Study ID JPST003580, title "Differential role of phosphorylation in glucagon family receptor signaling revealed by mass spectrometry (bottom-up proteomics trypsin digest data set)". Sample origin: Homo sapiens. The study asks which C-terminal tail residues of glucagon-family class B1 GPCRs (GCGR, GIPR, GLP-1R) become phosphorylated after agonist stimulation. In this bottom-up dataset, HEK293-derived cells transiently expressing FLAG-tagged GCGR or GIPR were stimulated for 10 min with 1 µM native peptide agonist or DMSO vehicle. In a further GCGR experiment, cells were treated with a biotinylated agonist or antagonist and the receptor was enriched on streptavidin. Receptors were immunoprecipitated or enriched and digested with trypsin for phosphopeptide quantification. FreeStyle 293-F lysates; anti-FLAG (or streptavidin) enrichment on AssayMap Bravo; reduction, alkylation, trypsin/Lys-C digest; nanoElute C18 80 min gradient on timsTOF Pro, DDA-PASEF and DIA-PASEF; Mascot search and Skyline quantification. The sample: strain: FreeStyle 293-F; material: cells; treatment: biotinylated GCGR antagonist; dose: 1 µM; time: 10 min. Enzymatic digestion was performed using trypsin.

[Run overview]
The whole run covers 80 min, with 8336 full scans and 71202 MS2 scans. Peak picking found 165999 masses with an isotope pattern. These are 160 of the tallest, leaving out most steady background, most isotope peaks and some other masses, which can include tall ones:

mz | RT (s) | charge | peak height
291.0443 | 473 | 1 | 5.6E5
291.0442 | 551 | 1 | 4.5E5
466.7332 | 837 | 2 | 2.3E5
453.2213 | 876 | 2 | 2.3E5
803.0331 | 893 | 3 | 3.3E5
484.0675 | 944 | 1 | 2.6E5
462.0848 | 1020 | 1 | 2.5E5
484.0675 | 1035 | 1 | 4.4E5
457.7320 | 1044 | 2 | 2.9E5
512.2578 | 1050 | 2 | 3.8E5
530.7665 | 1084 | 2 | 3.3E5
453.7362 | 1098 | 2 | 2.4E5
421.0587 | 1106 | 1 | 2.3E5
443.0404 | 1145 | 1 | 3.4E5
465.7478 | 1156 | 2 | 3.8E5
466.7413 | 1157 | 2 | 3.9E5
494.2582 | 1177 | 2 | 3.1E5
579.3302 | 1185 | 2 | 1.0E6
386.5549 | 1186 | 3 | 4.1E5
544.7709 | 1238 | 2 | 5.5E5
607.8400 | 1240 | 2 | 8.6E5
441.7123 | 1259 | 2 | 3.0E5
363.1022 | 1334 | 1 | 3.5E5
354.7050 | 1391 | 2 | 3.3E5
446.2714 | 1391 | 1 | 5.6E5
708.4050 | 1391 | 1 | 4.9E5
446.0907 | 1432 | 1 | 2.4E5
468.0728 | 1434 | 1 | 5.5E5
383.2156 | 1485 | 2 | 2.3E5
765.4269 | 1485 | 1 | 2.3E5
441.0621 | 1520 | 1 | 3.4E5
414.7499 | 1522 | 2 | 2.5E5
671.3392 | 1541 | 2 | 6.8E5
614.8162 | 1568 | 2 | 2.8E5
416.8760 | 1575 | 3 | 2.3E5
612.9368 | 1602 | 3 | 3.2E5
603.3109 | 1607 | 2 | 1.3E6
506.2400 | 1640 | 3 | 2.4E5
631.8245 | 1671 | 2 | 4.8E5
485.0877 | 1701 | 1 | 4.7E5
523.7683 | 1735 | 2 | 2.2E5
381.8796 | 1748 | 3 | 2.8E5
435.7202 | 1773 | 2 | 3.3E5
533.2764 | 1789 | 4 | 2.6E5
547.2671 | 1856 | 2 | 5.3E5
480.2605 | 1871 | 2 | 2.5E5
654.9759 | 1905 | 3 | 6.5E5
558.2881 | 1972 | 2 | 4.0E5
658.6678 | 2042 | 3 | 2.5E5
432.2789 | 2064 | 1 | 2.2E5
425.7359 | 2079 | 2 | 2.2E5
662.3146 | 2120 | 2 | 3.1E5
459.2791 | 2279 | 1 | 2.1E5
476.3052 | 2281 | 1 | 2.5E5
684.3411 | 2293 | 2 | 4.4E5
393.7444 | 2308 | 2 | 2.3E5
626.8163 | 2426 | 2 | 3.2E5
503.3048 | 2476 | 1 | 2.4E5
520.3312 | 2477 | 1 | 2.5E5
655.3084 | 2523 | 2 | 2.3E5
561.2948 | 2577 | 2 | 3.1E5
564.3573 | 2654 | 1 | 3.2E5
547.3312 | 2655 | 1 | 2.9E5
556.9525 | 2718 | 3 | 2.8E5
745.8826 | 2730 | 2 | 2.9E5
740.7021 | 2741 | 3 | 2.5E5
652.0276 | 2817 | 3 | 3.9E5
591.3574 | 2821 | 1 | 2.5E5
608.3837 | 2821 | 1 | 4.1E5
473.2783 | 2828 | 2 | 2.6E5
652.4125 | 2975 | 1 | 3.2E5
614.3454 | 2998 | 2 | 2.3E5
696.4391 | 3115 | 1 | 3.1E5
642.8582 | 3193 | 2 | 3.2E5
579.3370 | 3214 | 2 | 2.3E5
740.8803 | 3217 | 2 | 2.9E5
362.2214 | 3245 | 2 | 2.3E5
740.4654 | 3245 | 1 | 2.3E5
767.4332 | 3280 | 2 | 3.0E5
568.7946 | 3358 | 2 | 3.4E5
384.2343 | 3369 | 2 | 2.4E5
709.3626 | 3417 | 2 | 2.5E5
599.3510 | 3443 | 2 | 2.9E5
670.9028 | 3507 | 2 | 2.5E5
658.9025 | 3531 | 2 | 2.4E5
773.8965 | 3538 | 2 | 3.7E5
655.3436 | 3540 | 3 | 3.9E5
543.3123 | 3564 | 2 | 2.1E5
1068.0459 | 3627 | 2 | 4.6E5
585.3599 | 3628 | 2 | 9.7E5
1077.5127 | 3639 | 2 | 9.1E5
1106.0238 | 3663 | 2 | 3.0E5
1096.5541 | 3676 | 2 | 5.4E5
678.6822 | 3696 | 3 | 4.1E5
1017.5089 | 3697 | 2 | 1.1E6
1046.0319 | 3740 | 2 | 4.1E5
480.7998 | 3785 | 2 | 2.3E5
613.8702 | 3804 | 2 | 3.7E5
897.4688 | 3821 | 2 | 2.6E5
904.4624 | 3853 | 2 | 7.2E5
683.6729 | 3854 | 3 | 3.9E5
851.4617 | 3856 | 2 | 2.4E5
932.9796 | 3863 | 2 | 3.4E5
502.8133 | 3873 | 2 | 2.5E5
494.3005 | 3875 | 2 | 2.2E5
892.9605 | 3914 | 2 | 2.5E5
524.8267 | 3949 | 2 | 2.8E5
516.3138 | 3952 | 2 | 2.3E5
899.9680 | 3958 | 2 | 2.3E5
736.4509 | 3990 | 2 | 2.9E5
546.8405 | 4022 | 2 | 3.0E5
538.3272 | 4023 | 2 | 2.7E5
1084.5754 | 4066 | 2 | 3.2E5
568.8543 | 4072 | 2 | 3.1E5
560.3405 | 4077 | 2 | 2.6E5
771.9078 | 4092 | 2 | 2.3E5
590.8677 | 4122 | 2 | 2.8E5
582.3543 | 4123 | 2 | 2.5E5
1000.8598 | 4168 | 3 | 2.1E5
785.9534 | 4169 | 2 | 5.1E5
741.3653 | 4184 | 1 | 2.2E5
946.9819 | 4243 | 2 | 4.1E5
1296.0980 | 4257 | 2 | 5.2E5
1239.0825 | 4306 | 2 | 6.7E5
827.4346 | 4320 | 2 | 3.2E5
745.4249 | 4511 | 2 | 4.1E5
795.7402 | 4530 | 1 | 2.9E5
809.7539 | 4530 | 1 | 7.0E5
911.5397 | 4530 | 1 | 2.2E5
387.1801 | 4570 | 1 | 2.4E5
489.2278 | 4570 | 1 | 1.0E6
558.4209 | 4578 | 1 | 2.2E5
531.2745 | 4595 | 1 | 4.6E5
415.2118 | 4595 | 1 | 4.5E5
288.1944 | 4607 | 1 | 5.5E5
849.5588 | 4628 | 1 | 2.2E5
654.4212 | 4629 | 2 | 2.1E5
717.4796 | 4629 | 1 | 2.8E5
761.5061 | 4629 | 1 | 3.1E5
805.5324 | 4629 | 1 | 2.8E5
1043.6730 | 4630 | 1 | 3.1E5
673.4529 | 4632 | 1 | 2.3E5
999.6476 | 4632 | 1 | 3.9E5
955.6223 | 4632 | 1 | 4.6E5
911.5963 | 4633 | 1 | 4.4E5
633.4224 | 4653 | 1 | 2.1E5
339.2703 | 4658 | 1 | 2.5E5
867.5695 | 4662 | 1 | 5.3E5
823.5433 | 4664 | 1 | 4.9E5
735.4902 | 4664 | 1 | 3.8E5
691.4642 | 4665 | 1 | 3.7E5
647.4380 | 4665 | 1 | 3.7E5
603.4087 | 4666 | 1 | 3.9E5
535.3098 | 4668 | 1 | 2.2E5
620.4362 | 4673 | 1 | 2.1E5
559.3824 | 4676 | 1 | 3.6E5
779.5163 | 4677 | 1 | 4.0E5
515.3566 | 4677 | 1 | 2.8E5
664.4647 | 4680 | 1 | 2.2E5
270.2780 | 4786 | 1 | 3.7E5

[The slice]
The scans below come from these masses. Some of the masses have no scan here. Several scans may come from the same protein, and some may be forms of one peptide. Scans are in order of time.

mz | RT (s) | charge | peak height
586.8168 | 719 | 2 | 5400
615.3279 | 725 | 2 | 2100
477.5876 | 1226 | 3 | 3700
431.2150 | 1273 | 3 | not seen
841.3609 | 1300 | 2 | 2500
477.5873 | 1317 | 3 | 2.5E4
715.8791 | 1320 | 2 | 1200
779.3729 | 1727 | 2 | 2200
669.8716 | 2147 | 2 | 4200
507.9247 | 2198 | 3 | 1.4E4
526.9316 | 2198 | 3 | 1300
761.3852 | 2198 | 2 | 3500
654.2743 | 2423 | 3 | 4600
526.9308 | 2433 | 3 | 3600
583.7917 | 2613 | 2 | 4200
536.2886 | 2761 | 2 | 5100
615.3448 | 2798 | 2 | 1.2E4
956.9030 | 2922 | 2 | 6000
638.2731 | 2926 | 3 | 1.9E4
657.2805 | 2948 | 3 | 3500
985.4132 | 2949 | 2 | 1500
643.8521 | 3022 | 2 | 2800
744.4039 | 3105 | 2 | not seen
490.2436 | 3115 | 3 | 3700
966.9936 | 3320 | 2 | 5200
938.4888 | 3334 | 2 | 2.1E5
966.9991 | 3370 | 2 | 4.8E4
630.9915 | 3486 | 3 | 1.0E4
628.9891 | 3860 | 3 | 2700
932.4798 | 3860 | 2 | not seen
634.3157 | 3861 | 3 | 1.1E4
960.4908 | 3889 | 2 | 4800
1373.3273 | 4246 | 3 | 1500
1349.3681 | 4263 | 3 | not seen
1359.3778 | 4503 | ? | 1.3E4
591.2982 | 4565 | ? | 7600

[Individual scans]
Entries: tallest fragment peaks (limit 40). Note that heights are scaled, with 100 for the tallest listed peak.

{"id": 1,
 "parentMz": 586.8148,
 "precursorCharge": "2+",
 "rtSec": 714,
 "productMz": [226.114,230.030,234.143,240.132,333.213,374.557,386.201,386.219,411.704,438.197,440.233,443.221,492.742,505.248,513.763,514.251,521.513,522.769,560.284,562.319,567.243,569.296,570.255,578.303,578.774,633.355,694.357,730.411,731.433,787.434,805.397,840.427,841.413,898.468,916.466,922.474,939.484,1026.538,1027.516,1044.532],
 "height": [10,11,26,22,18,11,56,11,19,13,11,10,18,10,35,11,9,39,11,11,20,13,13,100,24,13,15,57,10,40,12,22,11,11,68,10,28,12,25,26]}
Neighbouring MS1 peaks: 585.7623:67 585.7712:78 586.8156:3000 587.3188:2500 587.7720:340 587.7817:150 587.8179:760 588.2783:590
Likeliest peptide: KQEGPATQVSK
Conf.: firm
Protein: Treacle protein (TCOF1, Q13428)
Interpreted peaks: 234.143 [y2+], 240.132 [b2-NH3+], 333.213 [y3+], 386.201 [b3+], 411.704 [b8-H2O++], 443.221 [b4+], 505.248 [b10-NH3++], 513.763 [b10++], 514.251 [y10-NH3++], 522.769 [y10++], 562.319 [y5+], 578.303 [prec-NH3++], 633.355 [y6+], 694.357 [b7-H2O+], 730.411 [y7+], 787.434 [y8+], 840.427 [b8+], 898.468 [y9-H2O+], 916.466 [y9+], 922.474 [b9-NH3+], 939.484 [b9+], 1026.538 [b10+], 1027.516 [y10-NH3+], 1044.532 [y10+]

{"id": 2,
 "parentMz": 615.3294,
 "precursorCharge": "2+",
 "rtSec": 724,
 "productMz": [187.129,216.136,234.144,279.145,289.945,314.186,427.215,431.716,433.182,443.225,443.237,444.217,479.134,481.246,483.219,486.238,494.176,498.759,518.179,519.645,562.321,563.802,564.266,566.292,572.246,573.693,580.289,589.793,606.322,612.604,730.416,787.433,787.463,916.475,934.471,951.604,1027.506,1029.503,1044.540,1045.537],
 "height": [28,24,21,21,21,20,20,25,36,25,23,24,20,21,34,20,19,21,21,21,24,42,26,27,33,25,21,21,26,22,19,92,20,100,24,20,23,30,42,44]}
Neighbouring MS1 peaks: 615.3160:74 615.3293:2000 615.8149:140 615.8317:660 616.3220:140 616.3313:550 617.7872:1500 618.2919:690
Against scan 1, this peptide measures about 57.03 Da heavier. Shared peaks include that scan's y2+, y5+, y7+, y8+, y9+ and y10+. Moved by the same mass: that scan's b3+ to 443.225.
Likeliest peptide: (cam)-KQEGPATQVSK
Conf.: good
Protein: Treacle protein (TCOF1, Q13428)
Interpreted peaks: 216.136 [y2-H2O+], 234.144 [y2+], 314.186 [b2+], 443.225 [b3+], 483.219 [b4-NH3+], 498.759 [b9++], 562.321 [y5+], 606.322 [prec-H2O++], 730.416 [y7+], 787.433 [y8+], 916.475 [y9+], 1027.506 [y10-NH3+], 1044.540 [y10+], 1045.537 [y10+ 13C]

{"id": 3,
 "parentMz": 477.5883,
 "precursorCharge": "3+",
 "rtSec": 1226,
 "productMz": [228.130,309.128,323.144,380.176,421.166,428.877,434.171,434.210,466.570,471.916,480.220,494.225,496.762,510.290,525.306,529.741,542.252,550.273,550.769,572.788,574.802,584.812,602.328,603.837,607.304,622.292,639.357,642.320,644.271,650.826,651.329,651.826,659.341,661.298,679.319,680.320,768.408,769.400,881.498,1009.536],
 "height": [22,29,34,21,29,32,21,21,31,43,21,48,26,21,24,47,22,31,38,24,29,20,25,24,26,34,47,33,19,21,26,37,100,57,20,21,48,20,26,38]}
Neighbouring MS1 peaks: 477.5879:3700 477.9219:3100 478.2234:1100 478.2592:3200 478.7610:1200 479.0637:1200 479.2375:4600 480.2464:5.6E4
Likeliest peptide: LNGHQLENH(cam)ALK
Conf.: good
Protein: Insulin-like growth factor 2 mRNA-binding protein 1 (IGF2BP1, Q9NZI8)
Interpreted peaks: 228.130 [b2+], 309.128 [internal-NGH], 323.144 [internal-GHQ], 471.916 [prec-NH3+++], 496.762 [y8-NH3++], 525.306 [y4+], 542.252 [b9-NH3++], 550.273 [b5+], 550.769 [b9++], 639.357 [y5+], 650.826 [y11-NH3++], 651.329 [y11-NH3++ 13C], 651.826 [y11-NH3++ 13C2], 659.341 [y11++], 768.408 [y6+], 881.498 [y7+], 1009.536 [y8+]

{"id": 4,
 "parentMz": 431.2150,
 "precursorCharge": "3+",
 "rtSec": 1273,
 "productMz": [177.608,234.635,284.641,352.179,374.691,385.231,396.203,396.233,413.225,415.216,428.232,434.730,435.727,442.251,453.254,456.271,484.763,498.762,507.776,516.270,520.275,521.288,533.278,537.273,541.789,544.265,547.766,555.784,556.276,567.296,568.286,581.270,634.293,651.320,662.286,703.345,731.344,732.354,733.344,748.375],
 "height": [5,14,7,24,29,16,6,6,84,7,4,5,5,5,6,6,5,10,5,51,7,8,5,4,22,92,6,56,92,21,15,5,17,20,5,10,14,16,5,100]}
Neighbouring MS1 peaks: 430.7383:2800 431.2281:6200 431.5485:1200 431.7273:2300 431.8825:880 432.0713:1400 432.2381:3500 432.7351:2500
Likeliest peptide: no reliable match

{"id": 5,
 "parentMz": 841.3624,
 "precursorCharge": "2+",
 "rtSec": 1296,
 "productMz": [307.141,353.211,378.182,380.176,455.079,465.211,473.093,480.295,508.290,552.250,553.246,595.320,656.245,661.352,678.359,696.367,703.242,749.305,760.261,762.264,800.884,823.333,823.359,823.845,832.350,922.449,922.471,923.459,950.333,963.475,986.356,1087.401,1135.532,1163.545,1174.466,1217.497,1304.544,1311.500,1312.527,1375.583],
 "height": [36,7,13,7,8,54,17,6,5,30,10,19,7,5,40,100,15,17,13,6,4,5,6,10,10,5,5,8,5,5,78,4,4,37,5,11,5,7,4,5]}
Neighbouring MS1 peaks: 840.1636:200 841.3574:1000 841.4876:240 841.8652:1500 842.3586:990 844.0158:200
Likeliest peptide: AISVHSTPEGC(triox)SSAC(cam)K
Conf.: good
Protein: Insulin-like growth factor 2 mRNA-binding protein 1 (IGF2BP1, Q9NZI8)
Interpreted peaks: 307.141 [y2+], 378.182 [y3+], 465.211 [y4+], 480.295 [a5+], 508.290 [b5+], 552.250 [y5+], 595.320 [b6+], 656.245 [y12++], 678.359 [b7-H2O+], 696.367 [b7+], 703.242 [y6+], 749.305 [y14++], 760.261 [y7+], 832.350 [prec-H2O++], 922.471 [b9+], 986.356 [y9+], 1087.401 [y10+], 1217.497 [b12+], 1304.544 [b13+], 1311.500 [y12+], 1375.583 [b14+]

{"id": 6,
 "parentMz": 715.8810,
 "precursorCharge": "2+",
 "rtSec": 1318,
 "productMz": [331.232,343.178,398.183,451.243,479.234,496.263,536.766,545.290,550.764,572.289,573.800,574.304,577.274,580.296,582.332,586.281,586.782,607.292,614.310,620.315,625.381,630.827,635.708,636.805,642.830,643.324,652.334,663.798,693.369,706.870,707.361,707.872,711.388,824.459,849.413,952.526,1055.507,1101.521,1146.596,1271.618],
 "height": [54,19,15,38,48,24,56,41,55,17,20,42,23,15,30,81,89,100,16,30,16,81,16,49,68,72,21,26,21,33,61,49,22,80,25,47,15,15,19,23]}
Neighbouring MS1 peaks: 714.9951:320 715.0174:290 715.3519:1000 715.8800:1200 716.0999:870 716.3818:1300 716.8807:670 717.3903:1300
Likeliest peptide: (cam)-LNGHQLENHALK
Conf.: good
Protein: Insulin-like growth factor 2 mRNA-binding protein 1 (IGF2BP1, Q9NZI8)
Interpreted peaks: 331.232 [y3+], 479.234 [b4+], 545.290 [y9++], 550.764 [b9++], 573.800 [y10++], 577.274 [b10-H2O++], 582.332 [y5+], 586.281 [b10++], 586.782 [b10++ 13C], 607.292 [b5+], 630.827 [y11++], 642.830 [b11++], 693.369 [y6-H2O+], 706.870 [prec-H2O++], 707.361 [prec-NH3++], 824.459 [y7+], 849.413 [b7+], 952.526 [y8+], 1146.596 [y10+]

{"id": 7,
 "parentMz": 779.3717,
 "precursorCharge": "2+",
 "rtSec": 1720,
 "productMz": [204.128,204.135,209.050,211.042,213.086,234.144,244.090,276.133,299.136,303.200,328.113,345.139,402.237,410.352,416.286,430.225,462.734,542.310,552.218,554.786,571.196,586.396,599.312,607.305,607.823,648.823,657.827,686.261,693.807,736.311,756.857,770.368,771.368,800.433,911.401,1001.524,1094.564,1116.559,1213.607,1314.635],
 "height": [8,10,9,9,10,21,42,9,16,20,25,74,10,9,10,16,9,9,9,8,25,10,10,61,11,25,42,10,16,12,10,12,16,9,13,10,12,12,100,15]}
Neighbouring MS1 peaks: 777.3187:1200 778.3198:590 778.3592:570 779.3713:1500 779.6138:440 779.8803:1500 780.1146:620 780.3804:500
Likeliest peptide: no confident match

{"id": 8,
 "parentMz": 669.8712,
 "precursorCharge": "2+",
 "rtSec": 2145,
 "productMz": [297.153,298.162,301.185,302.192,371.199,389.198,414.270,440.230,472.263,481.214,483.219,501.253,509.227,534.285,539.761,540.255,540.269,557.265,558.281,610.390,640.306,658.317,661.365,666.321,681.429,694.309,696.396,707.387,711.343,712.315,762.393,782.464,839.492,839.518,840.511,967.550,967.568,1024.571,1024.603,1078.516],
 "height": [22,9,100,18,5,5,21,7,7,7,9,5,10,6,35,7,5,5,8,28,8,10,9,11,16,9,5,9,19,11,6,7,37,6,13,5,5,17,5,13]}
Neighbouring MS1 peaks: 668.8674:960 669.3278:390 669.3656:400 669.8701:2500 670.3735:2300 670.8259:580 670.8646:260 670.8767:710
Likeliest peptide: (cam)-GSLGQGTAPVLPGK
Conf.: tentative
Protein: Treacle protein (TCOF1, Q13428), if the peptide is right
Interpreted peaks: 297.153 [b3-H2O+], 301.185 [y3+], 414.270 [y4+], 483.219 [b5-NH3+], 557.265 [b6+], 610.390 [y6+], 640.306 [b7-H2O+], 658.317 [b7+], 681.429 [y7+], 711.343 [b8-H2O+], 712.315 [b8-NH3+], 782.464 [y8+], 839.492 [y9+], 967.550 [y10+], 1024.571 [y11+]

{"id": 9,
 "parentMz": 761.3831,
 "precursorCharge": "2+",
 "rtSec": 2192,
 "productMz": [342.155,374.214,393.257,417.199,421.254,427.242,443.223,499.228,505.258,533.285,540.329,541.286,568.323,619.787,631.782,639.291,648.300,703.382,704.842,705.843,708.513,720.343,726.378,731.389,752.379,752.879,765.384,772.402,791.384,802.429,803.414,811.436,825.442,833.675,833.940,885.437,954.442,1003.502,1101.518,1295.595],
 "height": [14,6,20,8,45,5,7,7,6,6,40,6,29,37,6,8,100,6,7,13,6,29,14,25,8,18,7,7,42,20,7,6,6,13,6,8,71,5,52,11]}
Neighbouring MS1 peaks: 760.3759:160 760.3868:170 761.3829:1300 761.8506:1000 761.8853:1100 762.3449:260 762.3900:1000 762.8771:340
Likeliest peptide: IIGHFYASQMAQR
Conf.: firm
Protein: Insulin-like growth factor 2 mRNA-binding protein 1 (IGF2BP1, Q9NZI8)
Interpreted peaks: 342.155 [internal-GHF], 374.214 [y3+], 421.254 [b4+], 505.258 [y4+], 540.329 [a5+], 568.323 [b5+], 619.787 [y10++], 639.291 [y11-H2O++], 648.300 [y11++], 704.842 [y12++], 720.343 [y6+], 731.389 [b6+], 752.379 [prec-H2O++], 752.879 [prec-NH3++], 791.384 [y7+], 802.429 [b7+], 954.442 [y8+], 1101.518 [y9+], 1295.595 [y11+]

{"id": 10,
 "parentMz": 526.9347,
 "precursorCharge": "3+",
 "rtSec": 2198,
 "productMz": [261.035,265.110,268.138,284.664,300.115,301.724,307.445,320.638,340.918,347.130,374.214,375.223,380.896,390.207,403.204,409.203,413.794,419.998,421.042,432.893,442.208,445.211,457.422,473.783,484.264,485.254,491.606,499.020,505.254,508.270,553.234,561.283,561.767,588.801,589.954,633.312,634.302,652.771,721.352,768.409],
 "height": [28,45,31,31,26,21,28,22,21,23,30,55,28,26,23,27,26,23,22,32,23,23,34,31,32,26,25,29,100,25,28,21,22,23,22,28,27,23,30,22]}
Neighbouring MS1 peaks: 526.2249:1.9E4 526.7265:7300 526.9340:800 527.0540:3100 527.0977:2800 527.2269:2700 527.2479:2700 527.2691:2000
Likeliest peptide: (cam)-IIGHFYASQMAQR
Conf.: speculative
Alternative assignments: IIGH(cam)FYASQMAQR [speculative]
Too few site-determining ions to place the modification firmly.
Protein: Insulin-like growth factor 2 mRNA-binding protein 1 (IGF2BP1, Q9NZI8), if the peptide is right
Interpreted peaks, assuming the first: 374.214 [y3+], 505.254 [y4+], 633.312 [y5+]

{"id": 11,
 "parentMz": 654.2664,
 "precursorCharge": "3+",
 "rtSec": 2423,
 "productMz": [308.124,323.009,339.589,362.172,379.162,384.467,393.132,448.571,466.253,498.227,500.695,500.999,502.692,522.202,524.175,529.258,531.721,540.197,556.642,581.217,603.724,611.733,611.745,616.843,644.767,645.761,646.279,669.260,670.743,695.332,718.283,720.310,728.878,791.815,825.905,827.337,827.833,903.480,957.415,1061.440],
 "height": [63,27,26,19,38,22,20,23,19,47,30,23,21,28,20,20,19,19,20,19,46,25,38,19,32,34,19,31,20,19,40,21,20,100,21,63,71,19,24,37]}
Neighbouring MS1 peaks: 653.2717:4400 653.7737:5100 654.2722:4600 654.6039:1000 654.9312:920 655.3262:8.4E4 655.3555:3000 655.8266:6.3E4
Likeliest peptide: SGYAFVDC(cam)PDEHW(diox)AM(ox)K
Conf.: speculative
Protein: Insulin-like growth factor 2 mRNA-binding protein 1 (IGF2BP1, Q9NZI8), if the peptide is right
Interpreted peaks: 308.124 [b3+], 362.172 [internal-FVD], 379.162 [b4+], 522.202 [internal-FVDC(cam)], 718.283 [y11++], 720.310 [y5+], 791.815 [y12++], 827.337 [y13++], 827.833 [y13++ 13C], 1061.440 [y8+]

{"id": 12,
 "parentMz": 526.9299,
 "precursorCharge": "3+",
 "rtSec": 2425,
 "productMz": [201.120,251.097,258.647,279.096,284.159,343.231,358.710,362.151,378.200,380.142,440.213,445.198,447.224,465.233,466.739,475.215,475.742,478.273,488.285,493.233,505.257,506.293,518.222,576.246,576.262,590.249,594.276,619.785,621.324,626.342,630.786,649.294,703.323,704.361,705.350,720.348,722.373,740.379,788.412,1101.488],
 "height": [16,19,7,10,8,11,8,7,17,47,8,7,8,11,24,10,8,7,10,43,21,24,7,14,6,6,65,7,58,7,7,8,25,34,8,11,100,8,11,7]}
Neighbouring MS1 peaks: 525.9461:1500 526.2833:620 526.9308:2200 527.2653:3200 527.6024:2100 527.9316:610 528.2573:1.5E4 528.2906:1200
Likeliest peptide: (cam)-IIGHFYASQMAQR
Conf.: speculative
Protein: Insulin-like growth factor 2 mRNA-binding protein 1 (IGF2BP1, Q9NZI8), if the peptide is right
Interpreted peaks: 478.273 [b4+], 505.257 [y4+], 703.323 [y6-NH3+], 720.348 [y6+], 788.412 [b6+]

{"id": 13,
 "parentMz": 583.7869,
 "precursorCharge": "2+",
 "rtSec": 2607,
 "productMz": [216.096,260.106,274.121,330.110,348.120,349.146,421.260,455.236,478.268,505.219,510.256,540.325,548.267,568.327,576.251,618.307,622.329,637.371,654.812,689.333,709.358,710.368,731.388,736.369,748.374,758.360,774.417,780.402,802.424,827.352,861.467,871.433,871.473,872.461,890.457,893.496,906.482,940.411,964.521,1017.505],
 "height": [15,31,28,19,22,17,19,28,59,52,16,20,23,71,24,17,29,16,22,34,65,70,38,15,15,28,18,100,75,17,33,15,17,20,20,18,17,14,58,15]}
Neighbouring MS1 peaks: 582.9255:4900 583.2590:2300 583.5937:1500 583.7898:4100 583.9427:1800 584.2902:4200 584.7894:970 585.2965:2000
Relative to scan 9, this peptide measures about 355.19 Da lighter. The peaks in common include that scan's b4+, b5+, b6+ and b7+. Shifted by that mass: that scan's y11+ to 940.411 (y8+ here).
Likeliest peptide: IIGHFYASQM
Conf.: firm
Protein: Insulin-like growth factor 2 mRNA-binding protein 1 (IGF2BP1, Q9NZI8)
Interpreted peaks: 260.106 [y2-H2O+], 348.120 [y3-NH3+], 421.260 [b4+], 505.219 [internal-GHFY], 568.327 [b5+], 731.388 [b6+], 802.424 [b7+], 871.433 [b8-H2O+], 940.411 [y8+], 1017.505 [b9+]

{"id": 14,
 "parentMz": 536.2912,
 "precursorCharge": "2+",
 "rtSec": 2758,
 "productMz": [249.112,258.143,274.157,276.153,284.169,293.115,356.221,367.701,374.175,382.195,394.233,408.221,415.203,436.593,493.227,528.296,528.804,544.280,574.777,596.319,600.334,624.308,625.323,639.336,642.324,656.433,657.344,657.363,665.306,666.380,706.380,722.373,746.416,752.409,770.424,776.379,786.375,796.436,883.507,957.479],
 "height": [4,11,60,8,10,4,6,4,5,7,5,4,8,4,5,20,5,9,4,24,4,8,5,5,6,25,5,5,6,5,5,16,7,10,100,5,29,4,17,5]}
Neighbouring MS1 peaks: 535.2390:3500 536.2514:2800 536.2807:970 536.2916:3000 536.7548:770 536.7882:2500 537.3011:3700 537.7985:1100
Likeliest peptide: (cam)-MILEIMHK
Conf.: good
Alternative assignments: M(cam)ILEIMHK [speculative]
Too few site-determining ions to place the modification firmly.
Protein: Insulin-like growth factor 2 mRNA-binding protein 1 (IGF2BP1, Q9NZI8)
Interpreted peaks, assuming the first: 274.157 [a2+], 284.169 [y2+], 374.175 [internal-EIM], 528.296 [y4+], 544.280 [b4+], 657.344 [y5+], 657.363 [b5+], 752.409 [y6-H2O+], 770.424 [y6+], 883.507 [y7+]

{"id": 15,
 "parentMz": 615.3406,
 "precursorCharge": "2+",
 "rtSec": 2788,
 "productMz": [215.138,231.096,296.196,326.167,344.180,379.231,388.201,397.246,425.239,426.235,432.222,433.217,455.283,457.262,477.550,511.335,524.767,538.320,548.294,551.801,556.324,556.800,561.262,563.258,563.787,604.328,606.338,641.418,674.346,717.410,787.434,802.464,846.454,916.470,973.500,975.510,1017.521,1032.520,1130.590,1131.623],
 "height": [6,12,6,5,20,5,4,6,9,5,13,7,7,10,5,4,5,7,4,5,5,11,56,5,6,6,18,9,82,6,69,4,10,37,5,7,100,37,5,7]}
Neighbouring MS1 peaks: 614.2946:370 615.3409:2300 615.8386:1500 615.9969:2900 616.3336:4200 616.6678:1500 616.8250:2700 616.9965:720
Likeliest peptide: VLTELLEQER
Conf.: firm
Protein: Treacle protein (TCOF1, Q13428)
Interpreted peaks: 215.138 [internal-LT], 231.096 [internal-TE], 296.196 [b3-H2O+], 344.180 [internal-LTE], 425.239 [b4-H2O+], 432.222 [y3+], 457.262 [internal-LTEL], 538.320 [b5-H2O+], 556.324 [b5+], 556.800 [y9-H2O++], 561.262 [y4+], 606.338 [prec-H2O++], 674.346 [y5+], 787.434 [y6+], 916.470 [y7+], 1017.521 [y8+], 1130.590 [y9+]

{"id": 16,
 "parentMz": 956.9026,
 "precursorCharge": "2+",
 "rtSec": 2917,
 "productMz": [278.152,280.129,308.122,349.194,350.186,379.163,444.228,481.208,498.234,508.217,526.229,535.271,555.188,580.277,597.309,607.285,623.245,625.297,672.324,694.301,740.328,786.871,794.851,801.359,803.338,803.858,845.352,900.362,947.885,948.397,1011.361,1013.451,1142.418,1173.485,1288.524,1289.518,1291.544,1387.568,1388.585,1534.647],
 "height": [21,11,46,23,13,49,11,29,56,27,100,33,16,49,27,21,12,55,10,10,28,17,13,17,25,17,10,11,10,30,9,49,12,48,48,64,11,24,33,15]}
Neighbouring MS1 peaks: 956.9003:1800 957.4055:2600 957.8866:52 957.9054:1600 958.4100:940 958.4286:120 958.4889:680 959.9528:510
Likeliest peptide: SGYAFVDC(cam)PDEHWAMK
Conf.: firm
Protein: Insulin-like growth factor 2 mRNA-binding protein 1 (IGF2BP1, Q9NZI8)
Interpreted peaks: 278.152 [y2+], 280.129 [a3+], 308.122 [b3+], 349.194 [y3+], 379.163 [b4+], 498.234 [a5+], 508.217 [b5-H2O+], 526.229 [b5+], 535.271 [y4+], 607.285 [b6-H2O+], 625.297 [b6+], 672.324 [y5+], 694.301 [y11++], 740.328 [b7+], 801.359 [y6+], 803.338 [y13++], 900.362 [b8+], 947.885 [prec-H2O++], 948.397 [prec-NH3++], 1013.451 [y8+], 1173.485 [y9+], 1288.524 [y10+], 1289.518 [y10+ 13C], 1387.568 [y11+], 1534.647 [y12+]

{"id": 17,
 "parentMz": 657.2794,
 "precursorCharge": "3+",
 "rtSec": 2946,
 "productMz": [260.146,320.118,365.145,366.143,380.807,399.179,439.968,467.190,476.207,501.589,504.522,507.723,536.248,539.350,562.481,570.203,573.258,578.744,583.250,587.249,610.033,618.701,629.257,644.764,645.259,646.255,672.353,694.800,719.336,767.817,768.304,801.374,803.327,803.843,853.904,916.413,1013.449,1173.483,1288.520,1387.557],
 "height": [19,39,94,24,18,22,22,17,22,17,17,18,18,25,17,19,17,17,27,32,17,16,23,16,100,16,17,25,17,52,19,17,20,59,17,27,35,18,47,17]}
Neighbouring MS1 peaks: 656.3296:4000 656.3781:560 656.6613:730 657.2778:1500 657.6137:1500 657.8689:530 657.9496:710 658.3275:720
Relative to scan 16, this peptide measures about 57.03 Da heavier. The peaks in common include scan 16's y6+, y8+, y9+, y10+ and y11+. Shifted by that mass: scan 16's b3+ to 365.145, b5+ to 583.250.
Likeliest peptide: (cam)-SGYAFVDC(cam)PDEHWAMK
Conf.: fair
Protein: Insulin-like growth factor 2 mRNA-binding protein 1 (IGF2BP1, Q9NZI8), if the peptide is right
Interpreted peaks: 365.145 [b3+], 583.250 [b5+], 587.249 [y9++], 644.764 [y10++], 767.817 [y12++], 801.374 [y6+], 916.413 [y7+], 1013.449 [y8+], 1173.483 [y9+], 1288.520 [y10+], 1387.557 [y11+]

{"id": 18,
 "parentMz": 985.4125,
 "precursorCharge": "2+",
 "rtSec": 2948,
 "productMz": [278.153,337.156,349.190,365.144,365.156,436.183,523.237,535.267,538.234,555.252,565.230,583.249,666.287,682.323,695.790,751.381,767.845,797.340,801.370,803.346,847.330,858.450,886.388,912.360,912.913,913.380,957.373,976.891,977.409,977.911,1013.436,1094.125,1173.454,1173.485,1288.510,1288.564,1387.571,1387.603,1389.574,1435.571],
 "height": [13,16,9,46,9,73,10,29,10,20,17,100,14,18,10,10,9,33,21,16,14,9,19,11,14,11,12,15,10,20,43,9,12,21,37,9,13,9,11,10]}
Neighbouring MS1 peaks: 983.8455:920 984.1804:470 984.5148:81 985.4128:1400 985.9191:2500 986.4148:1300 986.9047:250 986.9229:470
Against scan 16, this peptide measures about 57.02 Da heavier. Shared peaks include scan 16's y3+, y4+, y6+, y8+, y9+, y10+, y11+ and y13++. Moved by the same mass: scan 16's b3+ to 365.144, b4+ to 436.183, b5+ to 583.249, b6+ to 682.323, b7+ to 797.340.
Likeliest peptide: (cam)-SGYAFVDC(cam)PDEHWAMK
Conf.: fair
Protein: Insulin-like growth factor 2 mRNA-binding protein 1 (IGF2BP1, Q9NZI8), if the peptide is right
Interpreted peaks: 278.153 [y2+], 337.156 [a3+], 349.190 [y3+], 365.144 [b3+], 436.183 [b4+], 535.267 [y4+], 555.252 [a5+], 565.230 [b5-H2O+], 583.249 [b5+], 682.323 [b6+], 797.340 [b7+], 801.370 [y6+], 803.346 [y13++], 912.360 [b15++], 913.380 [y15++], 957.373 [b8+], 976.891 [prec-NH3++], 1013.436 [y8+], 1173.485 [y9+], 1288.510 [y10+], 1387.571 [y11+], 1435.571 [b12+]

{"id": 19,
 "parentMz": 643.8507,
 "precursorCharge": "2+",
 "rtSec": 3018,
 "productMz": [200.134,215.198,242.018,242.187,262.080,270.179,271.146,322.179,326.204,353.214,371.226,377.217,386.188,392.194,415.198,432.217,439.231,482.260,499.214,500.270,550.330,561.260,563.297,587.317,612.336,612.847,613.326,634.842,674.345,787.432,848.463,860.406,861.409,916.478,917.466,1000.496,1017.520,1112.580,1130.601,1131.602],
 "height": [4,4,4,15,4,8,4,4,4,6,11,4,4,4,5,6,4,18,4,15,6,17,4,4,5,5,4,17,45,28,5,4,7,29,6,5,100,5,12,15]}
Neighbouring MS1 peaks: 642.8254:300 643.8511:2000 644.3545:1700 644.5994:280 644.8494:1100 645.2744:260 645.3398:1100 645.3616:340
Compared with scan 15, this peptide measures about 57.02 Da heavier. Recurring here: that scan's y3+, y4+, y5+, y6+, y7+, y8+ and y9+.
Likeliest peptide: (cam)-VLTELLEQER
Conf.: good
Protein: Treacle protein (TCOF1, Q13428)
Interpreted peaks: 242.187 [a2+], 270.179 [b2+], 353.214 [b3-H2O+], 371.226 [b3+], 415.198 [y3-NH3+], 432.217 [y3+], 482.260 [b4-H2O+], 500.270 [b4+], 561.260 [y4+], 634.842 [prec-H2O++], 674.345 [y5+], 787.432 [y6+], 916.478 [y7+], 1000.496 [y8-NH3+], 1017.520 [y8+], 1112.580 [b9+], 1130.601 [y9+], 1131.602 [y9+ 13C]

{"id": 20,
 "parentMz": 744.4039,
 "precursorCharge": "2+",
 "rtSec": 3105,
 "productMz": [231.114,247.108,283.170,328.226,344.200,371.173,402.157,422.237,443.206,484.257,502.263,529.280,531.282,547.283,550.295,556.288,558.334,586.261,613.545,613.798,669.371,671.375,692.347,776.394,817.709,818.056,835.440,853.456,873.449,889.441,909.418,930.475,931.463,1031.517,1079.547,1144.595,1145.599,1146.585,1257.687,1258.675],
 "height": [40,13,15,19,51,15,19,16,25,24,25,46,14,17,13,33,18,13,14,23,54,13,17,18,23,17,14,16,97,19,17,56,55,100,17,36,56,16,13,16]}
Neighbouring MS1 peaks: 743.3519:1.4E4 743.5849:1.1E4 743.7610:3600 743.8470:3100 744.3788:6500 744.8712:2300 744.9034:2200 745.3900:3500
Likeliest peptide: MVIITGPPE(cam)AQFK
Conf.: tentative
Alternative assignments: MVIITGPPEAQFK(cam) [speculative]
Too few site-determining ions to place the modification firmly.
Protein: Insulin-like growth factor 2 mRNA-binding protein 1 (IGF2BP1, Q9NZI8) (or a close relative), if the peptide is right
Interpreted peaks, assuming the first: 231.114 [b2+], 328.226 [internal-IIT], 344.200 [b3+], 422.237 [y3+], 558.334 [b5+], 776.394 [y6+], 873.449 [y7+], 930.475 [y8+], 1031.517 [y9+], 1144.595 [y10+], 1257.687 [y11+]

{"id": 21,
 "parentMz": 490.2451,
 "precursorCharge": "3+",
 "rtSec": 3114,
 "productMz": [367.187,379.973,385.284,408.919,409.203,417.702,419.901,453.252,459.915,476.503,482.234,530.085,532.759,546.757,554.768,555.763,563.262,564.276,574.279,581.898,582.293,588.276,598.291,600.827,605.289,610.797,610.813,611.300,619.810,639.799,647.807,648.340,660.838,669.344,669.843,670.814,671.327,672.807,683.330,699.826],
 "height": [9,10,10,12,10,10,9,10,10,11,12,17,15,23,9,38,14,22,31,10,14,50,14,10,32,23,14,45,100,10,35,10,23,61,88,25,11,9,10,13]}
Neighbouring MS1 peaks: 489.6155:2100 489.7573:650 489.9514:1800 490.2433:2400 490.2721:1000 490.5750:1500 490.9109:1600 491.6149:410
Likeliest peptide: unidentified

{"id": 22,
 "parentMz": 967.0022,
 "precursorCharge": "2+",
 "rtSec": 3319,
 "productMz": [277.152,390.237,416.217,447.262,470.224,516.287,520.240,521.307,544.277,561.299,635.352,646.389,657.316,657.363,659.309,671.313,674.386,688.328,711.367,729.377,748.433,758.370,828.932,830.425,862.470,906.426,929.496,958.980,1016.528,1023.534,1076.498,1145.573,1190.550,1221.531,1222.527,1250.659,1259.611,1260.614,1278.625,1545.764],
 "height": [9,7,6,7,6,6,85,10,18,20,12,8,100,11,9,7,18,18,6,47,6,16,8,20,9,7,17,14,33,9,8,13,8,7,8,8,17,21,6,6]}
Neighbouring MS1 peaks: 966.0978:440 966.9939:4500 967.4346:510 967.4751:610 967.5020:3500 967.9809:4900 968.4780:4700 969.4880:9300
Likeliest peptide: LYIGNLNESVTPAD(cam)LEK
Conf.: tentative
Alternative assignments: LYIGNLNESVTPADLE(cam)K [speculative]
Too few site-determining ions to place the modification firmly.
Protein: Insulin-like growth factor 2 mRNA-binding protein 1 (IGF2BP1, Q9NZI8), if the peptide is right
Interpreted peaks, assuming the first: 277.152 [b2+], 390.237 [b3+], 447.262 [b4+], 544.277 [b5-NH3+], 561.299 [b5+], 646.389 [a6+], 657.363 [b6-NH3+], 674.386 [b6+], 711.367 [y6-H2O+], 729.377 [y6+], 828.932 [y15++], 830.425 [y7+], 929.496 [y8+], 1016.528 [y9+], 1145.573 [y10+], 1259.611 [y11+], 1260.614 [y11+ 13C]

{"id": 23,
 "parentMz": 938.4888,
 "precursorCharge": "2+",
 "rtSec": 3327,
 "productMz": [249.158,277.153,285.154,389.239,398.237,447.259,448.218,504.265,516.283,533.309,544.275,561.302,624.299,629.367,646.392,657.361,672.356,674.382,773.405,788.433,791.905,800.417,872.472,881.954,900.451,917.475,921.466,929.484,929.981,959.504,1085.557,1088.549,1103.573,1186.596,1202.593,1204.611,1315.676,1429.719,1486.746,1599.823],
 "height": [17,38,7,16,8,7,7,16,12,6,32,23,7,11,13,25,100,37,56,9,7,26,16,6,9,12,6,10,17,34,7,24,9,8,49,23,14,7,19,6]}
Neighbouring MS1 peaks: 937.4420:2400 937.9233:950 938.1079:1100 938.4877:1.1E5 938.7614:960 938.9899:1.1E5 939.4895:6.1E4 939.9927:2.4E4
Likeliest peptide: LYIGNLNESVTPADLEK
Conf.: firm
Protein: Insulin-like growth factor 2 mRNA-binding protein 1 (IGF2BP1, Q9NZI8)
Interpreted peaks: 249.158 [a2+], 277.153 [b2+], 285.154 [internal-IGN], 389.239 [y3+], 398.237 [internal-IGNL], 447.259 [b4+], 448.218 [internal-YIGN], 504.265 [y4+], 533.309 [a5+], 544.275 [b5-NH3+], 561.302 [b5+], 646.392 [a6+], 657.361 [b6-NH3+], 672.356 [y6+], 674.382 [b6+], 773.405 [y7+], 788.433 [b7+], 791.905 [y15-NH3++], 800.417 [y15++], 872.472 [y8+], 881.954 [y16++], 900.451 [b8-NH3+], 917.475 [b8+], 929.484 [prec-H2O++], 929.981 [prec-NH3++], 959.504 [y9+], 1085.557 [b10-H2O+], 1088.549 [y10+], 1103.573 [b10+], 1186.596 [b11-H2O+], 1202.593 [y11+], 1204.611 [b11+], 1315.676 [y12+], 1429.719 [y13+], 1486.746 [y14+], 1599.823 [y15+]

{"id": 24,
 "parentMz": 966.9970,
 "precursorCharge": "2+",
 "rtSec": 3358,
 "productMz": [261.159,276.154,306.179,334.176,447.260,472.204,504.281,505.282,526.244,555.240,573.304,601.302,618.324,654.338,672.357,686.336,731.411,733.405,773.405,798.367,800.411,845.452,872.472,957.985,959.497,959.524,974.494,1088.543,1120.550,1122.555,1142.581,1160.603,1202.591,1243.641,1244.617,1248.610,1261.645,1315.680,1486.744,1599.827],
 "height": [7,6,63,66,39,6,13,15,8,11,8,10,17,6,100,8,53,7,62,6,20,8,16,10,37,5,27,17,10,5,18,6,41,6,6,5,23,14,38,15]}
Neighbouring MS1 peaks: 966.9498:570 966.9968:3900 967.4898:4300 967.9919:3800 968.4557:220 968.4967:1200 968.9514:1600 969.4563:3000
Compared with scan 23, the neutral mass is about 57.02 Da heavier. The peaks in common include that scan's y8+, y9+, y10+, y11+, y12+, y14+, y15+ and y15++. Shifted by that mass: that scan's b2+ to 334.176, b4+ to 504.281, b5+ to 618.324, b6+ to 731.411, b7+ to 845.452.
Likeliest peptide: (cam)-LYIGNLNESVTPADLEK
Conf.: fair
Protein: Insulin-like growth factor 2 mRNA-binding protein 1 (IGF2BP1, Q9NZI8), if the peptide is right
Interpreted peaks: 276.154 [y2+], 306.179 [a2+], 334.176 [b2+], 447.260 [b3+], 504.281 [b4+], 601.302 [b5-NH3+], 618.324 [b5+], 654.338 [y6-H2O+], 672.357 [y6+], 731.411 [b6+], 773.405 [y7+], 800.411 [y15++], 845.452 [b7+], 872.472 [y8+], 957.985 [prec-H2O++], 959.497 [y9+], 974.494 [b8+], 1088.543 [y10+], 1142.581 [b10-H2O+], 1160.603 [b10+], 1202.591 [y11+], 1243.641 [b11-H2O+], 1244.617 [b11-NH3+], 1261.645 [b11+], 1315.680 [y12+], 1486.744 [y14+], 1599.827 [y15+]

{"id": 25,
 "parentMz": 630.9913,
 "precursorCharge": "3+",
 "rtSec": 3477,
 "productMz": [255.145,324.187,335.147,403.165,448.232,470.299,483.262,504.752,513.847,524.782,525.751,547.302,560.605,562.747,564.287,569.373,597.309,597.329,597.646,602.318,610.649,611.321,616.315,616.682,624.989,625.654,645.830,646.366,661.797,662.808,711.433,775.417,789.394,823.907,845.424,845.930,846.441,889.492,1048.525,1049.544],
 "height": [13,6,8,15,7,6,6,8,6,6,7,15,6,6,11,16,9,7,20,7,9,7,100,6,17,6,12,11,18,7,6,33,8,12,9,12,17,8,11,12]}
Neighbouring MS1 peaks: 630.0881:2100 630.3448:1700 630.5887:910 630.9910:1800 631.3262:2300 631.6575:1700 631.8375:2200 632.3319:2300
Likeliest peptide: TVNELQNLTAAEVVVPR plus a calcium ion in place of two protons (+37.947 Da), site not determined
Conf.: tentative
Protein: Insulin-like growth factor 2 mRNA-binding protein 1 (IGF2BP1, Q9NZI8), if the peptide is right
Interpreted peaks: 255.145 [y2-NH3+], 470.299 [y4+], 564.287 [y15+++], 569.373 [y5+], 597.309 [y16+++], 624.989 [prec-H2O+++], 789.394 [y7-H2O+], 845.930 [y15++]

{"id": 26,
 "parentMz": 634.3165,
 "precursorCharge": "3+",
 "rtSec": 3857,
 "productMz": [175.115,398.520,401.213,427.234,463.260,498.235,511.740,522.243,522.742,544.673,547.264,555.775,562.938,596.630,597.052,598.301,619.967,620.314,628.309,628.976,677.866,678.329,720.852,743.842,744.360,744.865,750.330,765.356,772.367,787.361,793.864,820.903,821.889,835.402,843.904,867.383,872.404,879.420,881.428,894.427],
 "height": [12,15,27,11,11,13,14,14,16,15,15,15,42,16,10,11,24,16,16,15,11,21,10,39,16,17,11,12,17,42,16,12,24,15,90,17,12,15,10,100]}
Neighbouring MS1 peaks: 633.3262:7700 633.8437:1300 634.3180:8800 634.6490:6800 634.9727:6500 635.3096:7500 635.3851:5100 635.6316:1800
Likeliest peptide: ITISSLQDLTLYNPER + a calcium ion in place of two protons (+37.947 Da) (site open)
Conf.: tentative
Protein: Insulin-like growth factor 2 mRNA-binding protein 1 (IGF2BP1, Q9NZI8), if the peptide is right
Interpreted peaks: 401.213 [y3+], 498.235 [y4-NH3+], 562.938 [y14+++], 628.309 [prec-H2O+++], 743.842 [y12++], 787.361 [y13++], 843.904 [y14++], 894.427 [y15++]

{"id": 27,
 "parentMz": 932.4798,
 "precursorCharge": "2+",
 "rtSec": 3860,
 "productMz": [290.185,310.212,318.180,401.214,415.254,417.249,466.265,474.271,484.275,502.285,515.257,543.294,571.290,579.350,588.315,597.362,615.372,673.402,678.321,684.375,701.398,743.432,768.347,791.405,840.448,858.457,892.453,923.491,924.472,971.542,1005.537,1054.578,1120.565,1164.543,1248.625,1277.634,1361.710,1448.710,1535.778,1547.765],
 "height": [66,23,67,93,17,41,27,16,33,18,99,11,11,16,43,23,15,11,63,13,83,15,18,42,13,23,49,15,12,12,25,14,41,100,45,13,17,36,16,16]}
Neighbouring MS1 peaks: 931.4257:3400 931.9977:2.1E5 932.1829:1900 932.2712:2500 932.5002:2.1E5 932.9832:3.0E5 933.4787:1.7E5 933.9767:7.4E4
Likeliest peptide: ITISSLQDLTLYNPER selected as M+1
Conf.: good
Protein: Insulin-like growth factor 2 mRNA-binding protein 1 (IGF2BP1, Q9NZI8)
Interpreted peaks: 310.212 [b3-H2O+], 401.214 [y3+], 415.254 [b4+], 484.275 [b5-H2O+], 502.285 [b5+], 515.257 [y4+], 597.362 [b6-H2O+], 615.372 [b6+], 678.321 [y5+], 743.432 [b7+], 791.405 [y6+], 840.448 [b8-H2O+], 858.457 [b8+], 892.453 [y7+], 923.491 [prec-NH3++], 971.542 [b9+], 1005.537 [y8+], 1054.578 [b10-H2O+], 1120.565 [y9+], 1248.625 [y10+], 1361.710 [y11+], 1535.778 [y13+]

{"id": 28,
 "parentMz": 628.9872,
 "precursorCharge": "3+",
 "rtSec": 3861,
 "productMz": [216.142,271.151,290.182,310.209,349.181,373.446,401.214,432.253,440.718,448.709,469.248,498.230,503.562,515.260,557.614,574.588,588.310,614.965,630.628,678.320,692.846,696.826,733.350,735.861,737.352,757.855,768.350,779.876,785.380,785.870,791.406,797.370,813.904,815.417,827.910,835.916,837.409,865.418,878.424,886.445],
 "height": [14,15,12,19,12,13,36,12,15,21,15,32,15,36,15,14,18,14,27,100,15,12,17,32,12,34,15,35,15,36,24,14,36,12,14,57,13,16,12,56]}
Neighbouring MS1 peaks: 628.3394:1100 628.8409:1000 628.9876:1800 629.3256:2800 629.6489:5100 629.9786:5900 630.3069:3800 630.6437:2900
Likeliest peptide: ITISSLQDLTLYNPER with a sodium ion in place of a proton (+21.982 Da); the site is not settled
Conf.: tentative
Protein: Insulin-like growth factor 2 mRNA-binding protein 1 (IGF2BP1, Q9NZI8), if the peptide is right
Interpreted peaks: 310.209 [b3-H2O+], 401.214 [y3+], 498.230 [y4-NH3+], 515.260 [y4+], 557.614 [y14+++], 678.320 [y5+], 735.861 [y12++], 791.406 [y6+], 835.916 [y14++], 886.445 [y15++]

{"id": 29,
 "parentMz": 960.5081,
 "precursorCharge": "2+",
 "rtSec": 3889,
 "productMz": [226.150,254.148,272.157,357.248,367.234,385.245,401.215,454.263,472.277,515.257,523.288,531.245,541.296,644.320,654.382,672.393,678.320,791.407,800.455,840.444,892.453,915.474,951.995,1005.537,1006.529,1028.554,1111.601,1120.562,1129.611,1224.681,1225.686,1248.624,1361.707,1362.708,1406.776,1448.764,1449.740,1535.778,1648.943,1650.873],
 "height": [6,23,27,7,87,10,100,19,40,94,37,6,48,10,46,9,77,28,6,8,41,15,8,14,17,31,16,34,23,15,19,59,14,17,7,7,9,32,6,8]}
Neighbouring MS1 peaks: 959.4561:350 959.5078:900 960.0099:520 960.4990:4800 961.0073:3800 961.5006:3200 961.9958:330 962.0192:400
Likeliest peptide: (cam)-ITISSLQDLTLYNPER
Conf.: fair
Protein: Insulin-like growth factor 2 mRNA-binding protein 1 (IGF2BP1, Q9NZI8), if the peptide is right
Interpreted peaks: 254.148 [b2-H2O+], 357.248 [a3+], 367.234 [b3-H2O+], 385.245 [b3+], 401.215 [y3+], 454.263 [b4-H2O+], 472.277 [b4+], 515.257 [y4+], 541.296 [b5-H2O+], 654.382 [b6-H2O+], 672.393 [b6+], 678.320 [y5+], 791.407 [y6+], 800.455 [b7+], 892.453 [y7+], 915.474 [b8+], 951.995 [prec-NH3++], 1005.537 [y8+], 1028.554 [b9+], 1111.601 [b10-H2O+], 1120.562 [y9+], 1129.611 [b10+], 1224.681 [b11-H2O+], 1225.686 [b11-H2O+ 13C], 1248.624 [y10+], 1361.707 [y11+], 1362.708 [y11+ 13C], 1535.778 [y13+]

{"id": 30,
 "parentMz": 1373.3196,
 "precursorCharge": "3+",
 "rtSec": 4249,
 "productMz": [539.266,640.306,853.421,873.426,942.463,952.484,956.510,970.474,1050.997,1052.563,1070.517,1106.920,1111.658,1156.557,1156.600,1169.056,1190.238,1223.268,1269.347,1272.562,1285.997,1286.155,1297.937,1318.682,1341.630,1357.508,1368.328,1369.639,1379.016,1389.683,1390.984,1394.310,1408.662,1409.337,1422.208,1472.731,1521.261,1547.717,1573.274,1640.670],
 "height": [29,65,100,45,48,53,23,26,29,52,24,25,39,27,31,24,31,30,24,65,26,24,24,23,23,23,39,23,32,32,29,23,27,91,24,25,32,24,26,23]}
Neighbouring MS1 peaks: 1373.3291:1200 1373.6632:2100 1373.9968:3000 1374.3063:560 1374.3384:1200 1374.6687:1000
Likeliest peptide: WEVLDSLLAQYGTVENC(cam)EQVNTESETAVVNVTYSNR
Conf.: tentative
Protein: Insulin-like growth factor 2 mRNA-binding protein 1 (IGF2BP1, Q9NZI8), if the peptide is right
Interpreted peaks: 539.266 [y4+], 640.306 [y5+], 853.421 [y7+], 952.484 [y8+], 956.510 [b8+], 1070.517 [y19++], 1318.682 [b11+]

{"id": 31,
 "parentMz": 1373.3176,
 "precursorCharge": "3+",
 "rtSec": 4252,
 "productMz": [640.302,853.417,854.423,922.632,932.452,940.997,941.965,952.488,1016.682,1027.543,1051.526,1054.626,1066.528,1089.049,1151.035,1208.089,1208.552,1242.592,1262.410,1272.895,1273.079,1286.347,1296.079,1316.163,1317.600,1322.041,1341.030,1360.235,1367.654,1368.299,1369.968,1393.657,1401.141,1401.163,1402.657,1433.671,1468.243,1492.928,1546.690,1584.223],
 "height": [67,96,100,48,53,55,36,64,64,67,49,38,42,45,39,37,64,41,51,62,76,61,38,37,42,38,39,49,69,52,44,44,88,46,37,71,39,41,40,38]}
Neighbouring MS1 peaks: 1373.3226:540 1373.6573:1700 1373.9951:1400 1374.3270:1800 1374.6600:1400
Likeliest peptide: WEVLDSLLAQYGTVENC(cam)EQVNTESETAVVNVTYSNR
Conf.: tentative
Protein: Insulin-like growth factor 2 mRNA-binding protein 1 (IGF2BP1, Q9NZI8), if the peptide is right
Interpreted peaks: 640.302 [y5+], 853.417 [y7+], 854.423 [y7+ 13C], 941.965 [y17++], 952.488 [y8+], 1027.543 [b9+], 1367.654 [prec-NH3+++]

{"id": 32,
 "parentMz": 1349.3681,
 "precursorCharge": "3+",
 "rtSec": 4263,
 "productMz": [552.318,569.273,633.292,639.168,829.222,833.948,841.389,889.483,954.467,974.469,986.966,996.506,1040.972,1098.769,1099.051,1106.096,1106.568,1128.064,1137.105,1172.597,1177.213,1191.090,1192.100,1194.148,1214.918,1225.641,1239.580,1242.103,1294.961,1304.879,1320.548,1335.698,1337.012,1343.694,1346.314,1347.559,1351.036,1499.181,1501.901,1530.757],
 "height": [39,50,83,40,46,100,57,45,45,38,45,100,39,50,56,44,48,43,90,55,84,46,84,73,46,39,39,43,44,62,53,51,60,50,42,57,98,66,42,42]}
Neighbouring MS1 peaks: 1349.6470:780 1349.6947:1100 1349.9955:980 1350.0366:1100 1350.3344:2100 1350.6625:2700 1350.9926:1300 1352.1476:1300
Likeliest peptide: none found

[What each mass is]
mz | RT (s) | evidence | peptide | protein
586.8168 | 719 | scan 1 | KQEGPATQVSK | TCOF1
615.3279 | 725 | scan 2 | (cam)-KQEGPATQVSK | TCOF1
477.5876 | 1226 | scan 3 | LNGHQLENH(cam)ALK | IGF2BP1
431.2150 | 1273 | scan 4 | no label | -
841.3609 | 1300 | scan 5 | AISVHSTPEGC(triox)SSAC(cam)K | IGF2BP1
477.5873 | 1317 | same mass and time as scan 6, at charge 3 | (cam)-LNGHQLENHALK | IGF2BP1
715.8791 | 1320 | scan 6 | (cam)-LNGHQLENHALK | IGF2BP1
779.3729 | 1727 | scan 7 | no label | -
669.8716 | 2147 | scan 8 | (cam)-GSLGQGTAPVLPGK (only a guess) | TCOF1, if the peptide is right
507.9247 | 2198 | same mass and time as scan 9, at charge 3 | IIGHFYASQMAQR | IGF2BP1
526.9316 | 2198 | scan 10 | (cam)-IIGHFYASQMAQR (only a guess) | IGF2BP1, if the peptide is right
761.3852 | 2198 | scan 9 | IIGHFYASQMAQR | IGF2BP1
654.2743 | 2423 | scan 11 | SGYAFVDC(cam)PDEHW(diox)AM(ox)K (only a guess) | IGF2BP1, if the peptide is right
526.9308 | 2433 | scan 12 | (cam)-IIGHFYASQMAQR (only a guess) | IGF2BP1, if the peptide is right
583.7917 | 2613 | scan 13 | IIGHFYASQM | IGF2BP1
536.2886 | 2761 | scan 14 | (cam)-MILEIMHK (site uncertain) | IGF2BP1
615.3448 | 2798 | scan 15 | VLTELLEQER | TCOF1
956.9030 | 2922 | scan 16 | SGYAFVDC(cam)PDEHWAMK | IGF2BP1
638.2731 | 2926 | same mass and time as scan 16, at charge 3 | SGYAFVDC(cam)PDEHWAMK | IGF2BP1
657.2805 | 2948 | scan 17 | (cam)-SGYAFVDC(cam)PDEHWAMK (uncertain) | IGF2BP1, if the peptide is right
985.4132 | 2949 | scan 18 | (cam)-SGYAFVDC(cam)PDEHWAMK (uncertain) | IGF2BP1, if the peptide is right
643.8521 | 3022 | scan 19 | (cam)-VLTELLEQER | TCOF1
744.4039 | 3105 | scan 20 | MVIITGPPE(cam)AQFK (uncertain) | IGF2BP1 (or a close relative), if the peptide is right
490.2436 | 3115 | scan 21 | no label | -
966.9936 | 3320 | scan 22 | LYIGNLNESVTPAD(cam)LEK (only a guess) | IGF2BP1, if the peptide is right
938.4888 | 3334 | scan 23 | LYIGNLNESVTPADLEK | IGF2BP1
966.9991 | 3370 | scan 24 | (cam)-LYIGNLNESVTPADLEK (uncertain) | IGF2BP1, if the peptide is right
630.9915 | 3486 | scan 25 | TVNELQNLTAAEVVVPR plus a calcium ion in place of two protons (+37.947 Da), site not determined (only a guess) | IGF2BP1, if the peptide is right
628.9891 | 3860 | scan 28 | ITISSLQDLTLYNPER with a sodium ion in place of a proton (+21.982 Da); the site is not settled (only a guess) | IGF2BP1, if the peptide is right
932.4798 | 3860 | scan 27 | ITISSLQDLTLYNPER selected as M+1 | IGF2BP1
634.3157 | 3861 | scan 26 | ITISSLQDLTLYNPER with a calcium ion in place of two protons (+37.947 Da) (unlocalised) (only a guess) | IGF2BP1, if the peptide is right
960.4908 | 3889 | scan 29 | (cam)-ITISSLQDLTLYNPER (uncertain) | IGF2BP1, if the peptide is right
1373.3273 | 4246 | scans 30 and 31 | WEVLDSLLAQYGTVENC(cam)EQVNTESETAVVNVTYSNR (uncertain) | IGF2BP1, if the peptide is right
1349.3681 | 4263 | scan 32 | no label | -
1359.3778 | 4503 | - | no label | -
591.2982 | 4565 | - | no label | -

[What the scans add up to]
- Scans 1, 2, 15 and 19: 2 peptides of Treacle protein (TCOF1, Q13428). These scans cover residues 1054-1064 and 1318-1327 of its 1488 residues. Scan 8 may belong here too.
- Scans 3, 5, 6, 9, 13, 14, 16, 23 and 27: 8 peptides of Insulin-like growth factor 2 mRNA-binding protein 1 (IGF2BP1, Q9NZI8). These scans cover residues 4-20, 37-52, 139-150, 243-266, 310-325 and 539-551 of its 577 residues. Scans 10, 11, 12, 17, 18, 20, 22, 24, 25, 26, 28, 29, 30 and 31 may belong here too.